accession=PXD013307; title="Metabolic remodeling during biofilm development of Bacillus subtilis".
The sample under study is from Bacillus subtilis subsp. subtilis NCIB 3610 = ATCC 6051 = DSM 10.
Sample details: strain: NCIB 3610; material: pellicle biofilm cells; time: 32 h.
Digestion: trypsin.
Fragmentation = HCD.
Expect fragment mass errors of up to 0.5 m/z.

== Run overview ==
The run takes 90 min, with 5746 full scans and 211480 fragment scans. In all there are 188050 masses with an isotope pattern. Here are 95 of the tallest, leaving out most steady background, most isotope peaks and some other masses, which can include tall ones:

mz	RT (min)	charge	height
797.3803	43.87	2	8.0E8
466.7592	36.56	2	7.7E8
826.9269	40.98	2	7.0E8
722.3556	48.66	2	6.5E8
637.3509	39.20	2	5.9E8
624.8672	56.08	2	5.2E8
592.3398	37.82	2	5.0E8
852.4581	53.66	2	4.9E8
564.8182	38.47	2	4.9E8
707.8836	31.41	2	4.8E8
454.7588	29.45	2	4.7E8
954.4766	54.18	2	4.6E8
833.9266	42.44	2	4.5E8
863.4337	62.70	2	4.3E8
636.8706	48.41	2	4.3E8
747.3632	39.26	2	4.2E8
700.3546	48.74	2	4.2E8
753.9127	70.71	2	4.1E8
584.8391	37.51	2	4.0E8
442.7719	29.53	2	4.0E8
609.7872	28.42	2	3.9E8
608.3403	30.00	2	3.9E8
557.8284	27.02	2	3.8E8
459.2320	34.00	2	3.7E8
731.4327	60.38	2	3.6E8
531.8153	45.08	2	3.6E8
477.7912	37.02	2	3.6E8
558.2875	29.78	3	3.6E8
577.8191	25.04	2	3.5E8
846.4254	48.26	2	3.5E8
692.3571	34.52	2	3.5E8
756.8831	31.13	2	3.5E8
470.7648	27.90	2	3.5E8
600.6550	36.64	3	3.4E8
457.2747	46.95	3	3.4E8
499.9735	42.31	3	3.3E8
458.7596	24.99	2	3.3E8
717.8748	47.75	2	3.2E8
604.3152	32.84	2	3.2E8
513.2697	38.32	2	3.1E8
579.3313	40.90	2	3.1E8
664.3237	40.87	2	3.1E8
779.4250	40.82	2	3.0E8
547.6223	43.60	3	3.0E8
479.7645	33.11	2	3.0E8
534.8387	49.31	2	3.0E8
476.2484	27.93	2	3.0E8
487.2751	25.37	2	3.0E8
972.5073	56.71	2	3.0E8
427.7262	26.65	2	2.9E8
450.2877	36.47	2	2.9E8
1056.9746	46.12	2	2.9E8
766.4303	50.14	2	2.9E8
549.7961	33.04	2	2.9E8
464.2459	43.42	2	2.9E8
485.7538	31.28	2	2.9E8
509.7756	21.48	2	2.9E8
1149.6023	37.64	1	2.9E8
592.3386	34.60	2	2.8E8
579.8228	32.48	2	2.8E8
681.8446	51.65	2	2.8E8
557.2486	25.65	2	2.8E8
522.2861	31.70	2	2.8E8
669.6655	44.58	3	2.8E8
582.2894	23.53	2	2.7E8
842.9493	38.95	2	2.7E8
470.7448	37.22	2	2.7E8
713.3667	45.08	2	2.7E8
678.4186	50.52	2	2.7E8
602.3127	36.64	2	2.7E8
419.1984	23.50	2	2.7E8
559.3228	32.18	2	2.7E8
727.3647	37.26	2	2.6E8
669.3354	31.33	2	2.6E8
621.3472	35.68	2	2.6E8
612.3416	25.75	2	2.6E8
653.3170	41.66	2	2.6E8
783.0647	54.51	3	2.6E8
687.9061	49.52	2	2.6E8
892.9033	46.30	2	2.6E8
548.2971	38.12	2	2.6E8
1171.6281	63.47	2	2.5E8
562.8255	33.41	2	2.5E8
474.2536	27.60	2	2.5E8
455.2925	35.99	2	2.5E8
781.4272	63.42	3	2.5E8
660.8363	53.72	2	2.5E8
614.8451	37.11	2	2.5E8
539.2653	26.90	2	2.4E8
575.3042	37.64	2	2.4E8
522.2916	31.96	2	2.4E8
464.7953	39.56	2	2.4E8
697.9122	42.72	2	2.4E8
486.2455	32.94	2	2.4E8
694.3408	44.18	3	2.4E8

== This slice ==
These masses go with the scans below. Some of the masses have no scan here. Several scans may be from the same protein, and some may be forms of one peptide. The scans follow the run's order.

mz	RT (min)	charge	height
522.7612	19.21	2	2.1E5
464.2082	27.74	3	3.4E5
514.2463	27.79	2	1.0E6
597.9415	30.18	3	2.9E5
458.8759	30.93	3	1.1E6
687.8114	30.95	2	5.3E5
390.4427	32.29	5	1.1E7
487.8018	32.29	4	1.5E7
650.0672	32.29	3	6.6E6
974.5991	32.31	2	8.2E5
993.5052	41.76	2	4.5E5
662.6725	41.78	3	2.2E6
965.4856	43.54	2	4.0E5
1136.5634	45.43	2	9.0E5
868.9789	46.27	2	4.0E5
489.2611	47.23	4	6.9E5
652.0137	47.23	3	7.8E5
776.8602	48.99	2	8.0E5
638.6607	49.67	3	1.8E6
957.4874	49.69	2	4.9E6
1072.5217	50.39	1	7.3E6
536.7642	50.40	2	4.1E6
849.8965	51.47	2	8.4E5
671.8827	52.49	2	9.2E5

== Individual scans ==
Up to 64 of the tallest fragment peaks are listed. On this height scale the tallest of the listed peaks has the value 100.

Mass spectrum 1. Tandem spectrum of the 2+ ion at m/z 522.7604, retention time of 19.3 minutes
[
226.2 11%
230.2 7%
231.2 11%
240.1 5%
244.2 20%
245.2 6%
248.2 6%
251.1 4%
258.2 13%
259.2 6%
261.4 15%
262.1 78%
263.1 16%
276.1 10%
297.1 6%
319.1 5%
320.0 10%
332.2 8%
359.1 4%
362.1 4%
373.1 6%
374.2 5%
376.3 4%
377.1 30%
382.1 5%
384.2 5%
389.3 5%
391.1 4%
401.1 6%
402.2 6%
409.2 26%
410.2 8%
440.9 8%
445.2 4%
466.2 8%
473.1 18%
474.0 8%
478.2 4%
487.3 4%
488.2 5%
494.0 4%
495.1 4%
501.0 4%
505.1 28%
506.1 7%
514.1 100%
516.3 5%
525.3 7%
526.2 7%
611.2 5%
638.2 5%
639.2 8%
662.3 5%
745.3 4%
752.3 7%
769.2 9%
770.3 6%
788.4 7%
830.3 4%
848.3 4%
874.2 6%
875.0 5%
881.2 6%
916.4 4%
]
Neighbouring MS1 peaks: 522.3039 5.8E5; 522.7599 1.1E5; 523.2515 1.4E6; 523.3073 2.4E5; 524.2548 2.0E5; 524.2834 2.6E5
Ions assigned: y3 389.3, y4 526.2, y7 916.4, b3 391.1, b3-H2O 373.1, b5-H2O 638.2, b5-NH3 639.2, a2 248.2, b2-H2O or y2-H2O 258.2, y2 or b2 276.1, b6 or y6 769.2, prec-H2O++ 514.1
Peptide matches:
1) QFDQHLEK 98%
Source protein: Phosphoserine phosphatase RsbU (rsbU, P40399)

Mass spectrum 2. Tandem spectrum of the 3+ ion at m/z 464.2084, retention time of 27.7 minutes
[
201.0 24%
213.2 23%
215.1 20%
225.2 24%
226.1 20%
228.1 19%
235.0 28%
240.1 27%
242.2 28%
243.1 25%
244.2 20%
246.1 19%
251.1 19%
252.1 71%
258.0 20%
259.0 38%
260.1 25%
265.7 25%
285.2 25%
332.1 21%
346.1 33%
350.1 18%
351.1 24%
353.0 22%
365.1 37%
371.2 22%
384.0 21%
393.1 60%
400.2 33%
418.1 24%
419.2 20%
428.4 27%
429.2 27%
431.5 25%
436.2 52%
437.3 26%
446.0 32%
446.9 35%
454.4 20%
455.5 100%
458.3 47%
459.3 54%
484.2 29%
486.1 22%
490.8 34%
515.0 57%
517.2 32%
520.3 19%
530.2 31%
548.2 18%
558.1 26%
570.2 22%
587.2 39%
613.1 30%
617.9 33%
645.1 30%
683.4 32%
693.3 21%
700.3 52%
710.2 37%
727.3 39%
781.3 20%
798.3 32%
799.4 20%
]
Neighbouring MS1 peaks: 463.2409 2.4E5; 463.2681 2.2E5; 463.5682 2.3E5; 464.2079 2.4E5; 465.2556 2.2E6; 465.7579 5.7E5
Ions assigned: y2 246.1, y3 393.1, y4 530.2, y5 693.3, y8++ 515.0, b7++ 431.5, y2-H2O 228.1, b2-H2O 258.0, prec-H2O+++ 458.3
Peptide matches:
1) QM[+15.9949]SGDYYHFVK 99%
Source protein: Phosphoserine phosphatase RsbU (rsbU, P40399)

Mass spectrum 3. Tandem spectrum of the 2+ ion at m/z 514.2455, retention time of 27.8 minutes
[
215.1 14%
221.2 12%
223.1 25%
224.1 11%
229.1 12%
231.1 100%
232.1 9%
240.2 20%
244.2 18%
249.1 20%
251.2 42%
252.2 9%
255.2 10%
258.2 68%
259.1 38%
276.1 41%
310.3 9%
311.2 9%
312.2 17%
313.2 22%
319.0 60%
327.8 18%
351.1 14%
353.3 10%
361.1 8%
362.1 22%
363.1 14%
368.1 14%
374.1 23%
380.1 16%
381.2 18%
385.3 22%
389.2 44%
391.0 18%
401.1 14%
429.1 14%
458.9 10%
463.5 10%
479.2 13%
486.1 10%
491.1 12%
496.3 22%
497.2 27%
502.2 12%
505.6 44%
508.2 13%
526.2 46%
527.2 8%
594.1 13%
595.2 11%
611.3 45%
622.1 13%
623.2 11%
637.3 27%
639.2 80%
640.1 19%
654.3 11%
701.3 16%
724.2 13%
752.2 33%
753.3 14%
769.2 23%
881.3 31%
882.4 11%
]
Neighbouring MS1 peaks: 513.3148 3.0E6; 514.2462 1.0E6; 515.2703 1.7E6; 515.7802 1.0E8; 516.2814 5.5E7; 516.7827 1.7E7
Against scan 1, this peptide measures about 17.03 Da lighter. The peaks in common include that scan's y3 and y4. Moved by the same mass: scan 1's b3 to 374.1.
Ions assigned: y2 276.1, y3 389.2, y4 526.2, y5 654.3, y5++ 327.8, y6 769.2, y6++ 385.3, b3 374.1, b4 502.2, b5 639.2, b6 752.2, b7 881.3, y4-H2O 508.2, y5-NH3 637.3, b5-NH3 622.1, a2 231.1, prec-H2O++ 505.6, y4 isotope 527.2, b5 isotope 640.1, b6 isotope 753.3, b7 isotope 882.4
Peptide matches:
1) [-17.0265]-QFDQHLEK 99%
Source protein: Phosphoserine phosphatase RsbU (rsbU, P40399)

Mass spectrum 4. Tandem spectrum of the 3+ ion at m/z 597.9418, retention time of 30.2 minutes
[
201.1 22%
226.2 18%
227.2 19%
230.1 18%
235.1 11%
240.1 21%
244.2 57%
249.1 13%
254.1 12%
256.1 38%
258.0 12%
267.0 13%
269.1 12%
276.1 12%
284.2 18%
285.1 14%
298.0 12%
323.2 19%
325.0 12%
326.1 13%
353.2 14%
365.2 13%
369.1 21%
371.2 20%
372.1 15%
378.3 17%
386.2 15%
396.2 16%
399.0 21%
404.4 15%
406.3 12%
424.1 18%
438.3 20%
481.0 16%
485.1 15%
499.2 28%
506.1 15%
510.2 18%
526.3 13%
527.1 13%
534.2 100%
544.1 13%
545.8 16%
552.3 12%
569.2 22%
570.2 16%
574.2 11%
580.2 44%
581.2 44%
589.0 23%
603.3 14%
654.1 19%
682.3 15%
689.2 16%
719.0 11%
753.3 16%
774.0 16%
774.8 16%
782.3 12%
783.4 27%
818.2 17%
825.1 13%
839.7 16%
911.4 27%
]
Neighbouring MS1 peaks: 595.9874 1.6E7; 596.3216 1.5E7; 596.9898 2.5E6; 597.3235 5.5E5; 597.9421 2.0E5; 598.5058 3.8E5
Ions assigned: y4 506.1, y12++ 719.0, y13++ 783.4, b2 227.2, b6 753.3, b10++ 580.2, b13++ 774.0
Peptide matches:
1) LIEEHMC[+57.0215]SSAQEMVK 99%
Source protein: Phosphoserine phosphatase RsbU (rsbU, P40399)

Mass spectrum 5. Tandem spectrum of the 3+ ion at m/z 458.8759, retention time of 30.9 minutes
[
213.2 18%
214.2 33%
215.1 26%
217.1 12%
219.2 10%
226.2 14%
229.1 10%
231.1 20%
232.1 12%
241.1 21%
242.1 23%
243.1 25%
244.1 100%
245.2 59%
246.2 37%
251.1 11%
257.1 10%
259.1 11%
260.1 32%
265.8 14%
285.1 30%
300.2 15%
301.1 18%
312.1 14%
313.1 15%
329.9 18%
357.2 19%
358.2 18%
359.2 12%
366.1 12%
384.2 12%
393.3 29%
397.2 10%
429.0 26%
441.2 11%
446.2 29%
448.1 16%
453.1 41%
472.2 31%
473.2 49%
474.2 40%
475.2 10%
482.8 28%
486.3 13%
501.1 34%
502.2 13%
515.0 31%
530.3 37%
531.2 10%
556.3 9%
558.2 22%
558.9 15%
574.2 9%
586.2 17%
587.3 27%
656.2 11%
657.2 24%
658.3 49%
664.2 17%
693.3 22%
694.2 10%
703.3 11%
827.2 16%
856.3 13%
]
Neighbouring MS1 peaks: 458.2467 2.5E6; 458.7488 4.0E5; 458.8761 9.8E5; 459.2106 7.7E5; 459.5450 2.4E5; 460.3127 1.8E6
Relative to scan 2, this peptide measures about 16.00 Da lighter. Shared peaks include scan 2's y2, y3, y4 and y8++.
Ions assigned: y2 246.2, y3 393.3, y4 530.3, y4++ 265.8, y6++ 429.0, y7++ 486.3, y8++ 515.0, y9++ 558.2, b2-H2O 242.1, b2-NH3 243.1, b2 or b5++ 260.1, prec-H2O+++ 453.1, y4 isotope 531.2
Peptide matches:
1) QMSGDYYHFVK 99%
Source protein: Phosphoserine phosphatase RsbU (rsbU, P40399)

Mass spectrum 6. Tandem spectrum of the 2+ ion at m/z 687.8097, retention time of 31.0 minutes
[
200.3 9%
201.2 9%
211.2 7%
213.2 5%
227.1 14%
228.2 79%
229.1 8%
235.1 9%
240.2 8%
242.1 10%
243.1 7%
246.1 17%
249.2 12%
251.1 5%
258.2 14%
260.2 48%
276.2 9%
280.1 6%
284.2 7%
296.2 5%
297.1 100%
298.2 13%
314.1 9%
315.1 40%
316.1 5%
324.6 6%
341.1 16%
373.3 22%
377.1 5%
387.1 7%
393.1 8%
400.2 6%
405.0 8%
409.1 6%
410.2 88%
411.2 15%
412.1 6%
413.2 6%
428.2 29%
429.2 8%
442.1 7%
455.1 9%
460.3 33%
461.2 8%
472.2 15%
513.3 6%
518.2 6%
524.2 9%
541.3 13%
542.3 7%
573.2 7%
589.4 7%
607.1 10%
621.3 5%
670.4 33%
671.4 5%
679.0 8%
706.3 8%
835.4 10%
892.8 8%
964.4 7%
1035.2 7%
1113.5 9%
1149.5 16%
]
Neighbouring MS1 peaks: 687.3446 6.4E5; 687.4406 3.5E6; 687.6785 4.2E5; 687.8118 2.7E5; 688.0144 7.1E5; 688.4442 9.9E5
Ions assigned: y2 246.1, y3 393.1, b2 260.2, y2-H2O 228.2, y4-NH3 513.3, b2-H2O 242.1, b4-NH3 387.1, b8-H2O 964.4, prec-H2O++ 679.0
Peptide matches:
1) QMSGDYYHFVK 90%
Source protein: Phosphoserine phosphatase RsbU (rsbU, P40399)

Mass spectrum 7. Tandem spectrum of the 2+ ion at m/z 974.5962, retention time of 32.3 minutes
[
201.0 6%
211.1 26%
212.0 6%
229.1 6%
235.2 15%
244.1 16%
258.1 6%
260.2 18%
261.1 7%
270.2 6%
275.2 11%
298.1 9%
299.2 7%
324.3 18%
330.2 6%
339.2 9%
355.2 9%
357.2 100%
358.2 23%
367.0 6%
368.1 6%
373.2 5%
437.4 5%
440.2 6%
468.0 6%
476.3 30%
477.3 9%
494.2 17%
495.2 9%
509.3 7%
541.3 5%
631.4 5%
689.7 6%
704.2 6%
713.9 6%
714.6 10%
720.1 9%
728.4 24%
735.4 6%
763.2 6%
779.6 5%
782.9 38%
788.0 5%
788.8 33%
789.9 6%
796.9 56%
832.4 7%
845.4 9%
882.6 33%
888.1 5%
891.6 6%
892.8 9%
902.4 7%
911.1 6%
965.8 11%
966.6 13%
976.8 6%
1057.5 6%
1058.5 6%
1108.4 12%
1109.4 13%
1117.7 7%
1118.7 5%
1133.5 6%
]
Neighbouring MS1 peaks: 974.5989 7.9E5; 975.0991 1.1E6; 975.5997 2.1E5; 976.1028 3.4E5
Ions assigned: y2 260.2, y3 357.2, y4 494.2, y5 631.4, y9 1057.5, b5 509.3, b7 735.4, b8 891.6, b10 1117.7, b14++ 796.9, y3-H2O 339.2, y4-H2O 476.3, prec-H2O++ 965.8, y3 isotope 358.2, b10 isotope 1118.7
Peptide matches:
1) GKPLIIIRPESLHHPLK 99%
Source protein: Uncharacterized protein YtoQ (ytoQ, O34305)

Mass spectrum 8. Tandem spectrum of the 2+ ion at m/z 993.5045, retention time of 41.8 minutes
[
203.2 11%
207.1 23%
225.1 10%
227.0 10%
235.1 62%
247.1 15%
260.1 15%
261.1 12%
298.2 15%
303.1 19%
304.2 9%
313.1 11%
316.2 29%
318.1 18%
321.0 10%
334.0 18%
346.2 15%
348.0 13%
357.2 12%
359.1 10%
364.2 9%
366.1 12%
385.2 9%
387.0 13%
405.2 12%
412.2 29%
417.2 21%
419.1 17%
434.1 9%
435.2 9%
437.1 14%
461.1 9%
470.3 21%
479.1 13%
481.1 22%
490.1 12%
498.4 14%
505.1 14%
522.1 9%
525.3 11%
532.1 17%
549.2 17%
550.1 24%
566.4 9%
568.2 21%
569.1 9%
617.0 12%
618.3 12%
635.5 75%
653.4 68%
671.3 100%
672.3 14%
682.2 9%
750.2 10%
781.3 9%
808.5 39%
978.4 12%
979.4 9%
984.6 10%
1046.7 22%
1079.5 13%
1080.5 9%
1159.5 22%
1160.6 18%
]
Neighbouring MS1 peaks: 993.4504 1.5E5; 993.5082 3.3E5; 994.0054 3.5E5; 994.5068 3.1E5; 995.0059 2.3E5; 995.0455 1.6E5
Ions assigned: y2 260.1, y3 359.1, y6 671.3, y7 808.5, y10 1079.5, b2 235.1, b3 366.1, b4 481.1, b5 568.2, y4-NH3 470.3, b5-H2O 550.1, a2 207.1, y12++ or y6-H2O 653.4, prec-H2O++ 984.6, b5 isotope 569.1, y6 isotope 672.3, y10 isotope 1080.5
Peptide matches:
1) YAMDSLPETGIHPSQVLK 99%
Source protein: Phosphoserine phosphatase RsbU (rsbU, P40399)

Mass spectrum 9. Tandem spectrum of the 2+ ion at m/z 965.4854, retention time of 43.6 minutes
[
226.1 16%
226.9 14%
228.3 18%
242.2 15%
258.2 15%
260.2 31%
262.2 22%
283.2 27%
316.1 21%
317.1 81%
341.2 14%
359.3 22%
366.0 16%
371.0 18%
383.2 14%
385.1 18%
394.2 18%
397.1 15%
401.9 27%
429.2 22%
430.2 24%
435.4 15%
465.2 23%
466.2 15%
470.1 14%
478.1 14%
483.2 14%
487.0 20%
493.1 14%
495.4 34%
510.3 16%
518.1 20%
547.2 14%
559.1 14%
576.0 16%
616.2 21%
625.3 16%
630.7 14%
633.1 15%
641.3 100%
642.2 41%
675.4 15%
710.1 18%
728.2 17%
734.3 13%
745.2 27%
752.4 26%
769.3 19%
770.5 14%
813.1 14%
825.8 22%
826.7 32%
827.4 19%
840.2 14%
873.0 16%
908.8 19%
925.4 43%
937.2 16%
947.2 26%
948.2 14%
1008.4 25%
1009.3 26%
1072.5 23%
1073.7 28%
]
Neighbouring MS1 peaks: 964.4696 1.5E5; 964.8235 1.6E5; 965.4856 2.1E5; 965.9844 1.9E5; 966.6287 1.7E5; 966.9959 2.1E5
Ions assigned: y2 260.2, y3 359.3, y6 641.3, y7 769.3, y9 925.4, y10 1072.5, b3 317.1, b5 487.0, b6 616.2, b7 745.2, y2-H2O 242.2, b5-NH3 470.1, b7-NH3 728.2, b8-H2O 840.2, b4 or y4 430.2, y6 isotope 642.2
Peptide matches:
1) SDNIGEEIM[+15.9949]GVQPNAVLK 99%
Source protein: Uncharacterized protein YtoQ (ytoQ, O34305)

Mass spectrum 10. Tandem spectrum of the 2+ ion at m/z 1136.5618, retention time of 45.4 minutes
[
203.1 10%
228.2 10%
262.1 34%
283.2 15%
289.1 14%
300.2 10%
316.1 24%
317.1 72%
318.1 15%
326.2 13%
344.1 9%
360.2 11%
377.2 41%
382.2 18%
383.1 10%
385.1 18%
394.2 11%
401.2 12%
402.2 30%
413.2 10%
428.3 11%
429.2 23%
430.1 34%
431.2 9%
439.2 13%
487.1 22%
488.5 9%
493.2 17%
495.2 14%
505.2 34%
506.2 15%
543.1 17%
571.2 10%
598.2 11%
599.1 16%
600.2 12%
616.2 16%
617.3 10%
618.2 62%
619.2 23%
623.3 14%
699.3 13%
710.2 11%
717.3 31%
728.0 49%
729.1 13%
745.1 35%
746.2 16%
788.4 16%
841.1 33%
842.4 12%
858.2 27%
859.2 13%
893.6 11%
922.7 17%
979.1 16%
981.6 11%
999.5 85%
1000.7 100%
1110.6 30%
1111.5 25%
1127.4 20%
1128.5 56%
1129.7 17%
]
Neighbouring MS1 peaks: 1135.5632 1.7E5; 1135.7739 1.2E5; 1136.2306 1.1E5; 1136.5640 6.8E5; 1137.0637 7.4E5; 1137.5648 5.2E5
Compared with scan 9, the neutral mass is about 342.15 Da heavier. Recurring here: that scan's b3, b5, b6 and b7.
Ions assigned: y2 262.1, y3 377.2, y4 505.2, y5 618.2, y6 717.3, y7 788.4, y9 999.5, y16++ 893.6, b2 203.1, b3 317.1, b4 430.1, b5 487.1, b6 616.2, b7 745.1, b8 858.2, y3-NH3 360.2, b4-NH3 413.2, b6-H2O 598.2, b6-NH3 599.1, a3 289.1, a4 402.2, b4 isotope 431.2, y4 isotope 506.2, y5 isotope 619.2, b7 isotope 746.2, b8 isotope 859.2
Peptide matches:
1) SDNIGEEIMGVQPNAVLKDDK 99%
Source protein: Uncharacterized protein YtoQ (ytoQ, O34305)

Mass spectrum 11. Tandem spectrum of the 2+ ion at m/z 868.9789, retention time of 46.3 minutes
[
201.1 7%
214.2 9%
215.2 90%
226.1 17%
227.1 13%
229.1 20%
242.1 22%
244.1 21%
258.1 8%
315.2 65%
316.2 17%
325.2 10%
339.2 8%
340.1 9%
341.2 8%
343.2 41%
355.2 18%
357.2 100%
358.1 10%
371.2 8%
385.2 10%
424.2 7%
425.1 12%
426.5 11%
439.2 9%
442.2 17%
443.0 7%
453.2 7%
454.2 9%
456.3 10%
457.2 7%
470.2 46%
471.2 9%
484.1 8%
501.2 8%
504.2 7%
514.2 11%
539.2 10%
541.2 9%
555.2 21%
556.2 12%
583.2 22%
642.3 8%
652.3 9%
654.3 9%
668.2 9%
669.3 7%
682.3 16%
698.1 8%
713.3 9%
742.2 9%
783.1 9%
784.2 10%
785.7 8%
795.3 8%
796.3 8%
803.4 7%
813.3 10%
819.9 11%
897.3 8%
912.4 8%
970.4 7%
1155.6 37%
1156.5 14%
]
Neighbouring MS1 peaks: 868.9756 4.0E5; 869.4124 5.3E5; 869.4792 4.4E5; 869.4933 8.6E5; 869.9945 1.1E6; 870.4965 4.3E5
Ions assigned: y3 315.2, y5 501.2, y10 970.4, y13++ 642.3, b3 325.2, b4 454.2, b5 583.2, b6 654.3, y2-NH3 201.1, a5 555.2
Peptide matches:
1) VPQEEALDIGAISVPAK 90%
Source protein: Phosphoserine phosphatase RsbU (rsbU, P40399)

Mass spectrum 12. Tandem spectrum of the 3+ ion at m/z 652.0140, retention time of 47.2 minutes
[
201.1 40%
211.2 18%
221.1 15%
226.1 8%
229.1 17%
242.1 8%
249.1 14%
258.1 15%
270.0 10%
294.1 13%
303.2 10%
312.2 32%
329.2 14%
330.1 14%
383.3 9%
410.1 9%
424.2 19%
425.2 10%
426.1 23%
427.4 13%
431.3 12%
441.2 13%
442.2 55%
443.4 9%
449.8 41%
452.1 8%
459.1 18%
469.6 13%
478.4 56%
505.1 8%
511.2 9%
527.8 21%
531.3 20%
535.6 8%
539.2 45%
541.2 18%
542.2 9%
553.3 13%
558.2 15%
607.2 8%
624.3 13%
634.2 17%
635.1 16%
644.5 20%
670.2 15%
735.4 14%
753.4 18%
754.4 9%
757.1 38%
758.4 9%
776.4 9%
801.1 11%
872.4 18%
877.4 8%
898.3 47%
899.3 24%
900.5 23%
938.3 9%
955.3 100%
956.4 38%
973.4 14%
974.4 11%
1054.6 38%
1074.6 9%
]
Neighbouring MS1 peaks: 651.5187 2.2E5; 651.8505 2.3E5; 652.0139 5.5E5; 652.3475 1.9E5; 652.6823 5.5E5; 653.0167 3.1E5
Ions assigned: y4 541.2, y5 670.2, y7 898.3, y7++ 449.8, y8 955.3, y8++ 478.4, y9 1054.6, y9++ 527.8, y13++ 757.1, y15++ 877.4, b2 201.1, b3 329.2, b4 442.2, b5 539.2, b7 753.4, y3-NH3 410.1, y8-NH3 938.3, b4-H2O 424.2, y4 isotope 542.2, b7 isotope 754.4, y7 isotope 899.3, y8 isotope 956.4
Peptide matches:
1) SLKLPITFVGPMENHDR 99%
Source protein: Uncharacterized protein YtoQ (ytoQ, O34305)

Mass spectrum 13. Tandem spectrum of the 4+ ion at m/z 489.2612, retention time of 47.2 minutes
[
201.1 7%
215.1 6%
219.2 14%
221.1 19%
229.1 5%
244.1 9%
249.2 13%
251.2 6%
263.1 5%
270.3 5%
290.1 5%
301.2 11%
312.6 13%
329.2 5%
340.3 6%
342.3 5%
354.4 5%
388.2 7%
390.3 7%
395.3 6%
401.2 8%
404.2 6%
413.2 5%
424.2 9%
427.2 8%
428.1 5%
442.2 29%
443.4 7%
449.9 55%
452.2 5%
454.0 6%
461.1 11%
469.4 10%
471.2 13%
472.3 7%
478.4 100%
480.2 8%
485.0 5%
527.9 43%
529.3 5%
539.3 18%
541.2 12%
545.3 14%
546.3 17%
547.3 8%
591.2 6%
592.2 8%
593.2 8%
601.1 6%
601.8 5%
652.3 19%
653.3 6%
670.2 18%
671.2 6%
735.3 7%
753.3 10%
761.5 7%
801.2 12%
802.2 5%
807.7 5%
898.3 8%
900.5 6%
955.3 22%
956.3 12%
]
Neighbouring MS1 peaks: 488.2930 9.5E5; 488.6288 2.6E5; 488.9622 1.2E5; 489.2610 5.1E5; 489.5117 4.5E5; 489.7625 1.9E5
Same neutral mass as scan 12, at another charge and at about the same time. Recurring here: that scan's b5, b7, y4, y5, y7, y8, y8++ and y9++.
Ions assigned: y2 290.1, y3 427.2, y4 541.2, y5 670.2, y6 801.2, y7 898.3, y8 955.3, y8++ 478.4, y9++ 527.9, y10++ 601.1, b2 201.1, b3 329.2, b4 442.2, b5 539.3, b7 753.3, b8 900.5, b4-H2O 424.2, b7-H2O 735.3, a3 301.2, y6++ or y10+++ 401.2, y5 isotope 671.2, y6 isotope 802.2, y8 isotope 956.3
Peptide matches:
1) SLKLPITFVGPMENHDR 99%
Source protein: Uncharacterized protein YtoQ (ytoQ, O34305)

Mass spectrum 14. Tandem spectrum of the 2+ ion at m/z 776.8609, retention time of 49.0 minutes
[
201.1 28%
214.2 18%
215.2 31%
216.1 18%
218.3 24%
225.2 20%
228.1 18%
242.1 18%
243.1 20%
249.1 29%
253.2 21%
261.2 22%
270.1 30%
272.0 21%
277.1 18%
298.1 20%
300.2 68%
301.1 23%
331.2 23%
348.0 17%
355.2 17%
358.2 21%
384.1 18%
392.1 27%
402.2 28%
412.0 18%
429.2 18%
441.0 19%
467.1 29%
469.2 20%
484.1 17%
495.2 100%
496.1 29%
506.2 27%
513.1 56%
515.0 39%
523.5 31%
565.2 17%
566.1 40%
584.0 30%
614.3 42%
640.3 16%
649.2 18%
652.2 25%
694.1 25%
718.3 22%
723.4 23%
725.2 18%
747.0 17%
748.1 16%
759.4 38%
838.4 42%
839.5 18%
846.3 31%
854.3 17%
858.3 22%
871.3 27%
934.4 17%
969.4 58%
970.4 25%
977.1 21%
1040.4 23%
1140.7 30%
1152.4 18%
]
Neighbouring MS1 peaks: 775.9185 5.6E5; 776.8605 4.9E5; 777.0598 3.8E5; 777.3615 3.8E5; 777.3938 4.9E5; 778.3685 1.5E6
Ions assigned: y2 218.3, y3 331.2, y4 402.2, y5 565.2, y6 652.2, y7 723.4, y8 838.4, y9 969.4, y10 1040.4, b2 298.1, b3 412.0, b4 513.1, b5 584.0, b4-H2O 495.2, b5-H2O 566.1, a2 270.1, a3 or y4-H2O 384.1, y8 isotope 839.5, y9 isotope 970.4
Peptide matches:
1) [-17.0265]-QWNTAMDASYAIAK 99%
Source protein: Uncharacterized protein YtoQ (ytoQ, O34305)

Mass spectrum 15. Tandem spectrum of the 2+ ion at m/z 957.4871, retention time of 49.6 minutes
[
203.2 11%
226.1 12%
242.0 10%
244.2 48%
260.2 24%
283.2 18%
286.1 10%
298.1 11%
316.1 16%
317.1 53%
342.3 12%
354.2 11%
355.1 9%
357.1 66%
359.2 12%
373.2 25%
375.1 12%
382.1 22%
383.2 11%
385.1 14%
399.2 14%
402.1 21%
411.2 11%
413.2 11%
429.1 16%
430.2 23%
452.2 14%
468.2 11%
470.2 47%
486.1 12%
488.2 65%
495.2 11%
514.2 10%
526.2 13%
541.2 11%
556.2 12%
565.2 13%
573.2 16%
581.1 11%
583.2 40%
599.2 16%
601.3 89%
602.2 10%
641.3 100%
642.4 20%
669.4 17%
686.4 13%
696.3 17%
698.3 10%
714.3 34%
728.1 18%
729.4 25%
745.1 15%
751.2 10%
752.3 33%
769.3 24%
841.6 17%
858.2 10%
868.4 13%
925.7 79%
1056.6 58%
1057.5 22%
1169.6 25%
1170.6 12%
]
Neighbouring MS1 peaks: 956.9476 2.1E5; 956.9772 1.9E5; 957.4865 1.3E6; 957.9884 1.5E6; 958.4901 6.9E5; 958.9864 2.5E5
Against scan 9, the neutral mass is about 16.00 Da lighter. Recurring here: scan 9's b3, b7, y2, y3, y6, y7 and y9. Shifted by that mass: scan 9's y10 to 1056.6.
Ions assigned: y2 260.2, y3 359.2, y6 641.3, y7 769.3, y8 868.4, y9 925.7, y10 1056.6, y11 1169.6, y13++ 714.3, b3 317.1, b4 430.2, b7 745.1, b8 858.2, y5-H2O 526.2, b4-NH3 413.2, b5-NH3 470.2, b6-NH3 599.2, a4 402.1, y6 isotope 642.4, y10 isotope 1057.5, y11 isotope 1170.6
Peptide matches:
1) SDNIGEEIMGVQPNAVLK 99%
Source protein: Uncharacterized protein YtoQ (ytoQ, O34305)

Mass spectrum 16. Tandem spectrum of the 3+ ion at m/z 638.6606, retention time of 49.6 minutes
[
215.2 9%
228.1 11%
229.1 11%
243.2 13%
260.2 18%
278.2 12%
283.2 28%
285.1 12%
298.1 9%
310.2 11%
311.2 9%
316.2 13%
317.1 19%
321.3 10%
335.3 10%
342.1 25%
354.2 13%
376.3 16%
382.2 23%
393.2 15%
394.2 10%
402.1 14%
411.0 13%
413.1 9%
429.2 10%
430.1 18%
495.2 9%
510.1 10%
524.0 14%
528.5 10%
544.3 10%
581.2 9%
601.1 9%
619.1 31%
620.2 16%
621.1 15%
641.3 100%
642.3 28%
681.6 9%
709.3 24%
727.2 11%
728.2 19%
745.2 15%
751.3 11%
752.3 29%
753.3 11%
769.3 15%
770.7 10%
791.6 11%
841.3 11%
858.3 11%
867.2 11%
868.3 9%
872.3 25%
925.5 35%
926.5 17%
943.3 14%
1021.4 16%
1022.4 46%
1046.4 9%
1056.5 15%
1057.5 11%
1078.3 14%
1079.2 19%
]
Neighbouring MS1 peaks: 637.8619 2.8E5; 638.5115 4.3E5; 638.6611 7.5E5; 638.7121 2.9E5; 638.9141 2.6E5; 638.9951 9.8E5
The same neutral mass as scan 15, at another charge and at about the same time. Recurring here: scan 15's b3, b7, b8, y2, y6, y9 and y10.
Ions assigned: y2 260.2, y5 544.3, y6 641.3, y6++ 321.3, y9 925.5, y10 1056.5, b3 317.1, b7 745.2, b8 858.3, b9++ 495.2, b10 1046.4, b10++ 524.0, y3-NH3 342.1, b7-H2O 727.2, b7-NH3 728.2, b8-NH3 841.3, b4-NH3 or y4-NH3 413.1, y4 or b4 430.1, y7 or b15-H2O++ 769.3, y6 isotope 642.3, y9 isotope 926.5, y10 isotope 1057.5
Peptide matches:
1) SDNIGEEIMGVQPNAVLK 99%
Source protein: Uncharacterized protein YtoQ (ytoQ, O34305)

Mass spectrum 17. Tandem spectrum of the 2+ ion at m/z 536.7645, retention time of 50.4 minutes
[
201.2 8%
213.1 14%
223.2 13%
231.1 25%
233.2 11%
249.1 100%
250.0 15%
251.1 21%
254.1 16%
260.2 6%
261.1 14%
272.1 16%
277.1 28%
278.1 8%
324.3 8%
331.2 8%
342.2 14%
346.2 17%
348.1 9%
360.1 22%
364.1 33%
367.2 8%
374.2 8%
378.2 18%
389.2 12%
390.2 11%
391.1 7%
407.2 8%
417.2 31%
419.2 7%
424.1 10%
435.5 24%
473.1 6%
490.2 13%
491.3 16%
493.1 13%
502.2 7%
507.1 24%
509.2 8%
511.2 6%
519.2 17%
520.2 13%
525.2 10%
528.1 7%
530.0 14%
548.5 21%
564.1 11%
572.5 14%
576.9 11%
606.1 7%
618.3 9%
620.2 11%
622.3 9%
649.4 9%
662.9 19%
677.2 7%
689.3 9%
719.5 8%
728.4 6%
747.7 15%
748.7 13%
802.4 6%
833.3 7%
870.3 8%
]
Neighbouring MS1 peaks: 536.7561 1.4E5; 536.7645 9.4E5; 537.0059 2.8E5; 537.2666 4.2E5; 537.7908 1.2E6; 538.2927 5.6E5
Ions assigned: y2 249.1, y3 378.2, y4 525.2, b3 272.1, b5 548.5, y2-H2O 231.1, b3-H2O 254.1, b4-H2O 417.2, a4 407.2
Peptide matches:
1) ALSYLFETE 99%
Source protein: Uncharacterized protein YtoQ (ytoQ, O34305)

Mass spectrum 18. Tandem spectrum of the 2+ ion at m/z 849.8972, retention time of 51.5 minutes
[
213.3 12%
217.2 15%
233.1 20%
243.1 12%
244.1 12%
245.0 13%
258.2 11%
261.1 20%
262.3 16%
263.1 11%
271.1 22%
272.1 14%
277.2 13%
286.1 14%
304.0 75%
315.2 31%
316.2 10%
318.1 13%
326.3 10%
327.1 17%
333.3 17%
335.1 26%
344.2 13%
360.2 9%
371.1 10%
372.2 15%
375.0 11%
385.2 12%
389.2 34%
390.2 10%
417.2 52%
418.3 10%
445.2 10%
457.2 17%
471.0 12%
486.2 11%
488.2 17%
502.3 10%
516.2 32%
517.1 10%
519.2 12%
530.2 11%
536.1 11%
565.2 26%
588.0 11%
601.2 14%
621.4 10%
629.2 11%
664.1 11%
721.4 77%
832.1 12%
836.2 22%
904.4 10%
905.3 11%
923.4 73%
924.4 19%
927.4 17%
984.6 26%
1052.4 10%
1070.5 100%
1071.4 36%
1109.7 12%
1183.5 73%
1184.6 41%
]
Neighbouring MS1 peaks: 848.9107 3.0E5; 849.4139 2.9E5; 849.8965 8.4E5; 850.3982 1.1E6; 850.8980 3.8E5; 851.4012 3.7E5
Ions assigned: y2 335.1, y4 565.2, y6 721.4, y7 836.2, y8 923.4, y9 1070.5, y10 1183.5, b3 304.0, b4 417.2, b5 516.2, b6 629.2, y2-NH3 318.1, y8-H2O 905.3, b3-H2O 286.1, a5 488.2, b4 isotope 418.3, b5 isotope 517.1, y8 isotope 924.4, y9 isotope 1071.4, y10 isotope 1184.6
Peptide matches:
1) GDMIVLFSDGVTEC[+57.0215]R 99%
Source protein: Phosphoserine phosphatase RsbU (rsbU, P40399)

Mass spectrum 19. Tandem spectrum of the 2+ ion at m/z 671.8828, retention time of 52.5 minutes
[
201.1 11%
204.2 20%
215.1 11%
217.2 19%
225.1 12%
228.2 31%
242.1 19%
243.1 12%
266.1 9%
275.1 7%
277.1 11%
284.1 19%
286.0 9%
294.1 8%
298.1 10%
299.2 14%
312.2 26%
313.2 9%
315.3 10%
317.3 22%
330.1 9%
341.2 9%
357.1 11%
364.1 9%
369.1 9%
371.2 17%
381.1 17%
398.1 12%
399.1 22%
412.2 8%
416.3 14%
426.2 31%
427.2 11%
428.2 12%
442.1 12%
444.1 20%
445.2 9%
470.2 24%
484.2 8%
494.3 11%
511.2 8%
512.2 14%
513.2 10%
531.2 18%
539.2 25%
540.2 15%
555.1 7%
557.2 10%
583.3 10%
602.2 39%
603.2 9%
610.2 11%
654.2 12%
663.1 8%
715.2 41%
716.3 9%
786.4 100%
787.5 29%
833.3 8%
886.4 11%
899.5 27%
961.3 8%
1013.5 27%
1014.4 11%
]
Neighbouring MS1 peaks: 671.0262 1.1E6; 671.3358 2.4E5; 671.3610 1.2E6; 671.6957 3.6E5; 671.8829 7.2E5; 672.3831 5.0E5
Ions assigned: y2 204.2, y3 317.3, y4 416.3, y5 531.2, y6 602.2, y7 715.2, y8 786.4, y9 899.5, y10 1013.5, b2 217.2, b3 330.1, b4 444.1, b5 557.2, y3-H2O 299.2, y4-H2O 398.1, b3-H2O 312.2, b4-H2O 426.2, b5-H2O 539.2, b6-H2O 610.2, prec-H2O++ 663.1, y6 isotope 603.2, y7 isotope 716.3, y8 isotope 787.5, y10 isotope 1014.4
Peptide matches:
1) ESINIAIADVIGK 99%
Source protein: Phosphoserine phosphatase RsbU (rsbU, P40399)

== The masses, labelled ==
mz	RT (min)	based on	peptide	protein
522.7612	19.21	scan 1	QFDQHLEK	rsbU
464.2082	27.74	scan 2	QM[+15.9949]SGDYYHFVK	rsbU
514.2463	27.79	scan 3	[-17.0265]-QFDQHLEK	rsbU
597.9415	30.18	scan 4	LIEEHMC[+57.0215]SSAQEMVK	rsbU
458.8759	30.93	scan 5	QMSGDYYHFVK	rsbU
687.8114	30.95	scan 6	QMSGDYYHFVK	rsbU
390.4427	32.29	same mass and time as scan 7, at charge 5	GKPLIIIRPESLHHPLK	ytoQ
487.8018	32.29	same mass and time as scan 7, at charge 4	GKPLIIIRPESLHHPLK	ytoQ
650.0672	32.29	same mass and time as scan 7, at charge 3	GKPLIIIRPESLHHPLK	ytoQ
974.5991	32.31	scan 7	GKPLIIIRPESLHHPLK	ytoQ
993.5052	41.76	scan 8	YAMDSLPETGIHPSQVLK	rsbU
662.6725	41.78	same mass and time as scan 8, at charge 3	YAMDSLPETGIHPSQVLK	rsbU
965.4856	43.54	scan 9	SDNIGEEIM[+15.9949]GVQPNAVLK	ytoQ
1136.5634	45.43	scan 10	SDNIGEEIMGVQPNAVLKDDK	ytoQ
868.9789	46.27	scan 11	VPQEEALDIGAISVPAK	rsbU
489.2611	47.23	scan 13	SLKLPITFVGPMENHDR	ytoQ
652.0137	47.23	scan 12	SLKLPITFVGPMENHDR	ytoQ
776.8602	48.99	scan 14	[-17.0265]-QWNTAMDASYAIAK	ytoQ
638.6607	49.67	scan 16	SDNIGEEIMGVQPNAVLK	ytoQ
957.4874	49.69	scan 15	SDNIGEEIMGVQPNAVLK	ytoQ
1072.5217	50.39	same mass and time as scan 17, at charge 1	ALSYLFETE	ytoQ
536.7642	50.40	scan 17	ALSYLFETE	ytoQ
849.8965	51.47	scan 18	GDMIVLFSDGVTEC[+57.0215]R	rsbU
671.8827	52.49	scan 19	ESINIAIADVIGK	rsbU

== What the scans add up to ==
- Scans 1, 2, 3, 4, 5, 6, 8, 11, 18 and 19: 7 peptides of Phosphoserine phosphatase RsbU (rsbU, P40399). These scans cover residues 116-143, 146-158, 171-188, 258-280 and 294-308 of its 335 residues.
- Scans 7, 9, 10, 12, 13, 14, 15, 16 and 17: 6 peptides of Uncharacterized protein YtoQ (ytoQ, O34305). These scans cover residues 25-62, 91-121 and 140-148 of its 148 residues.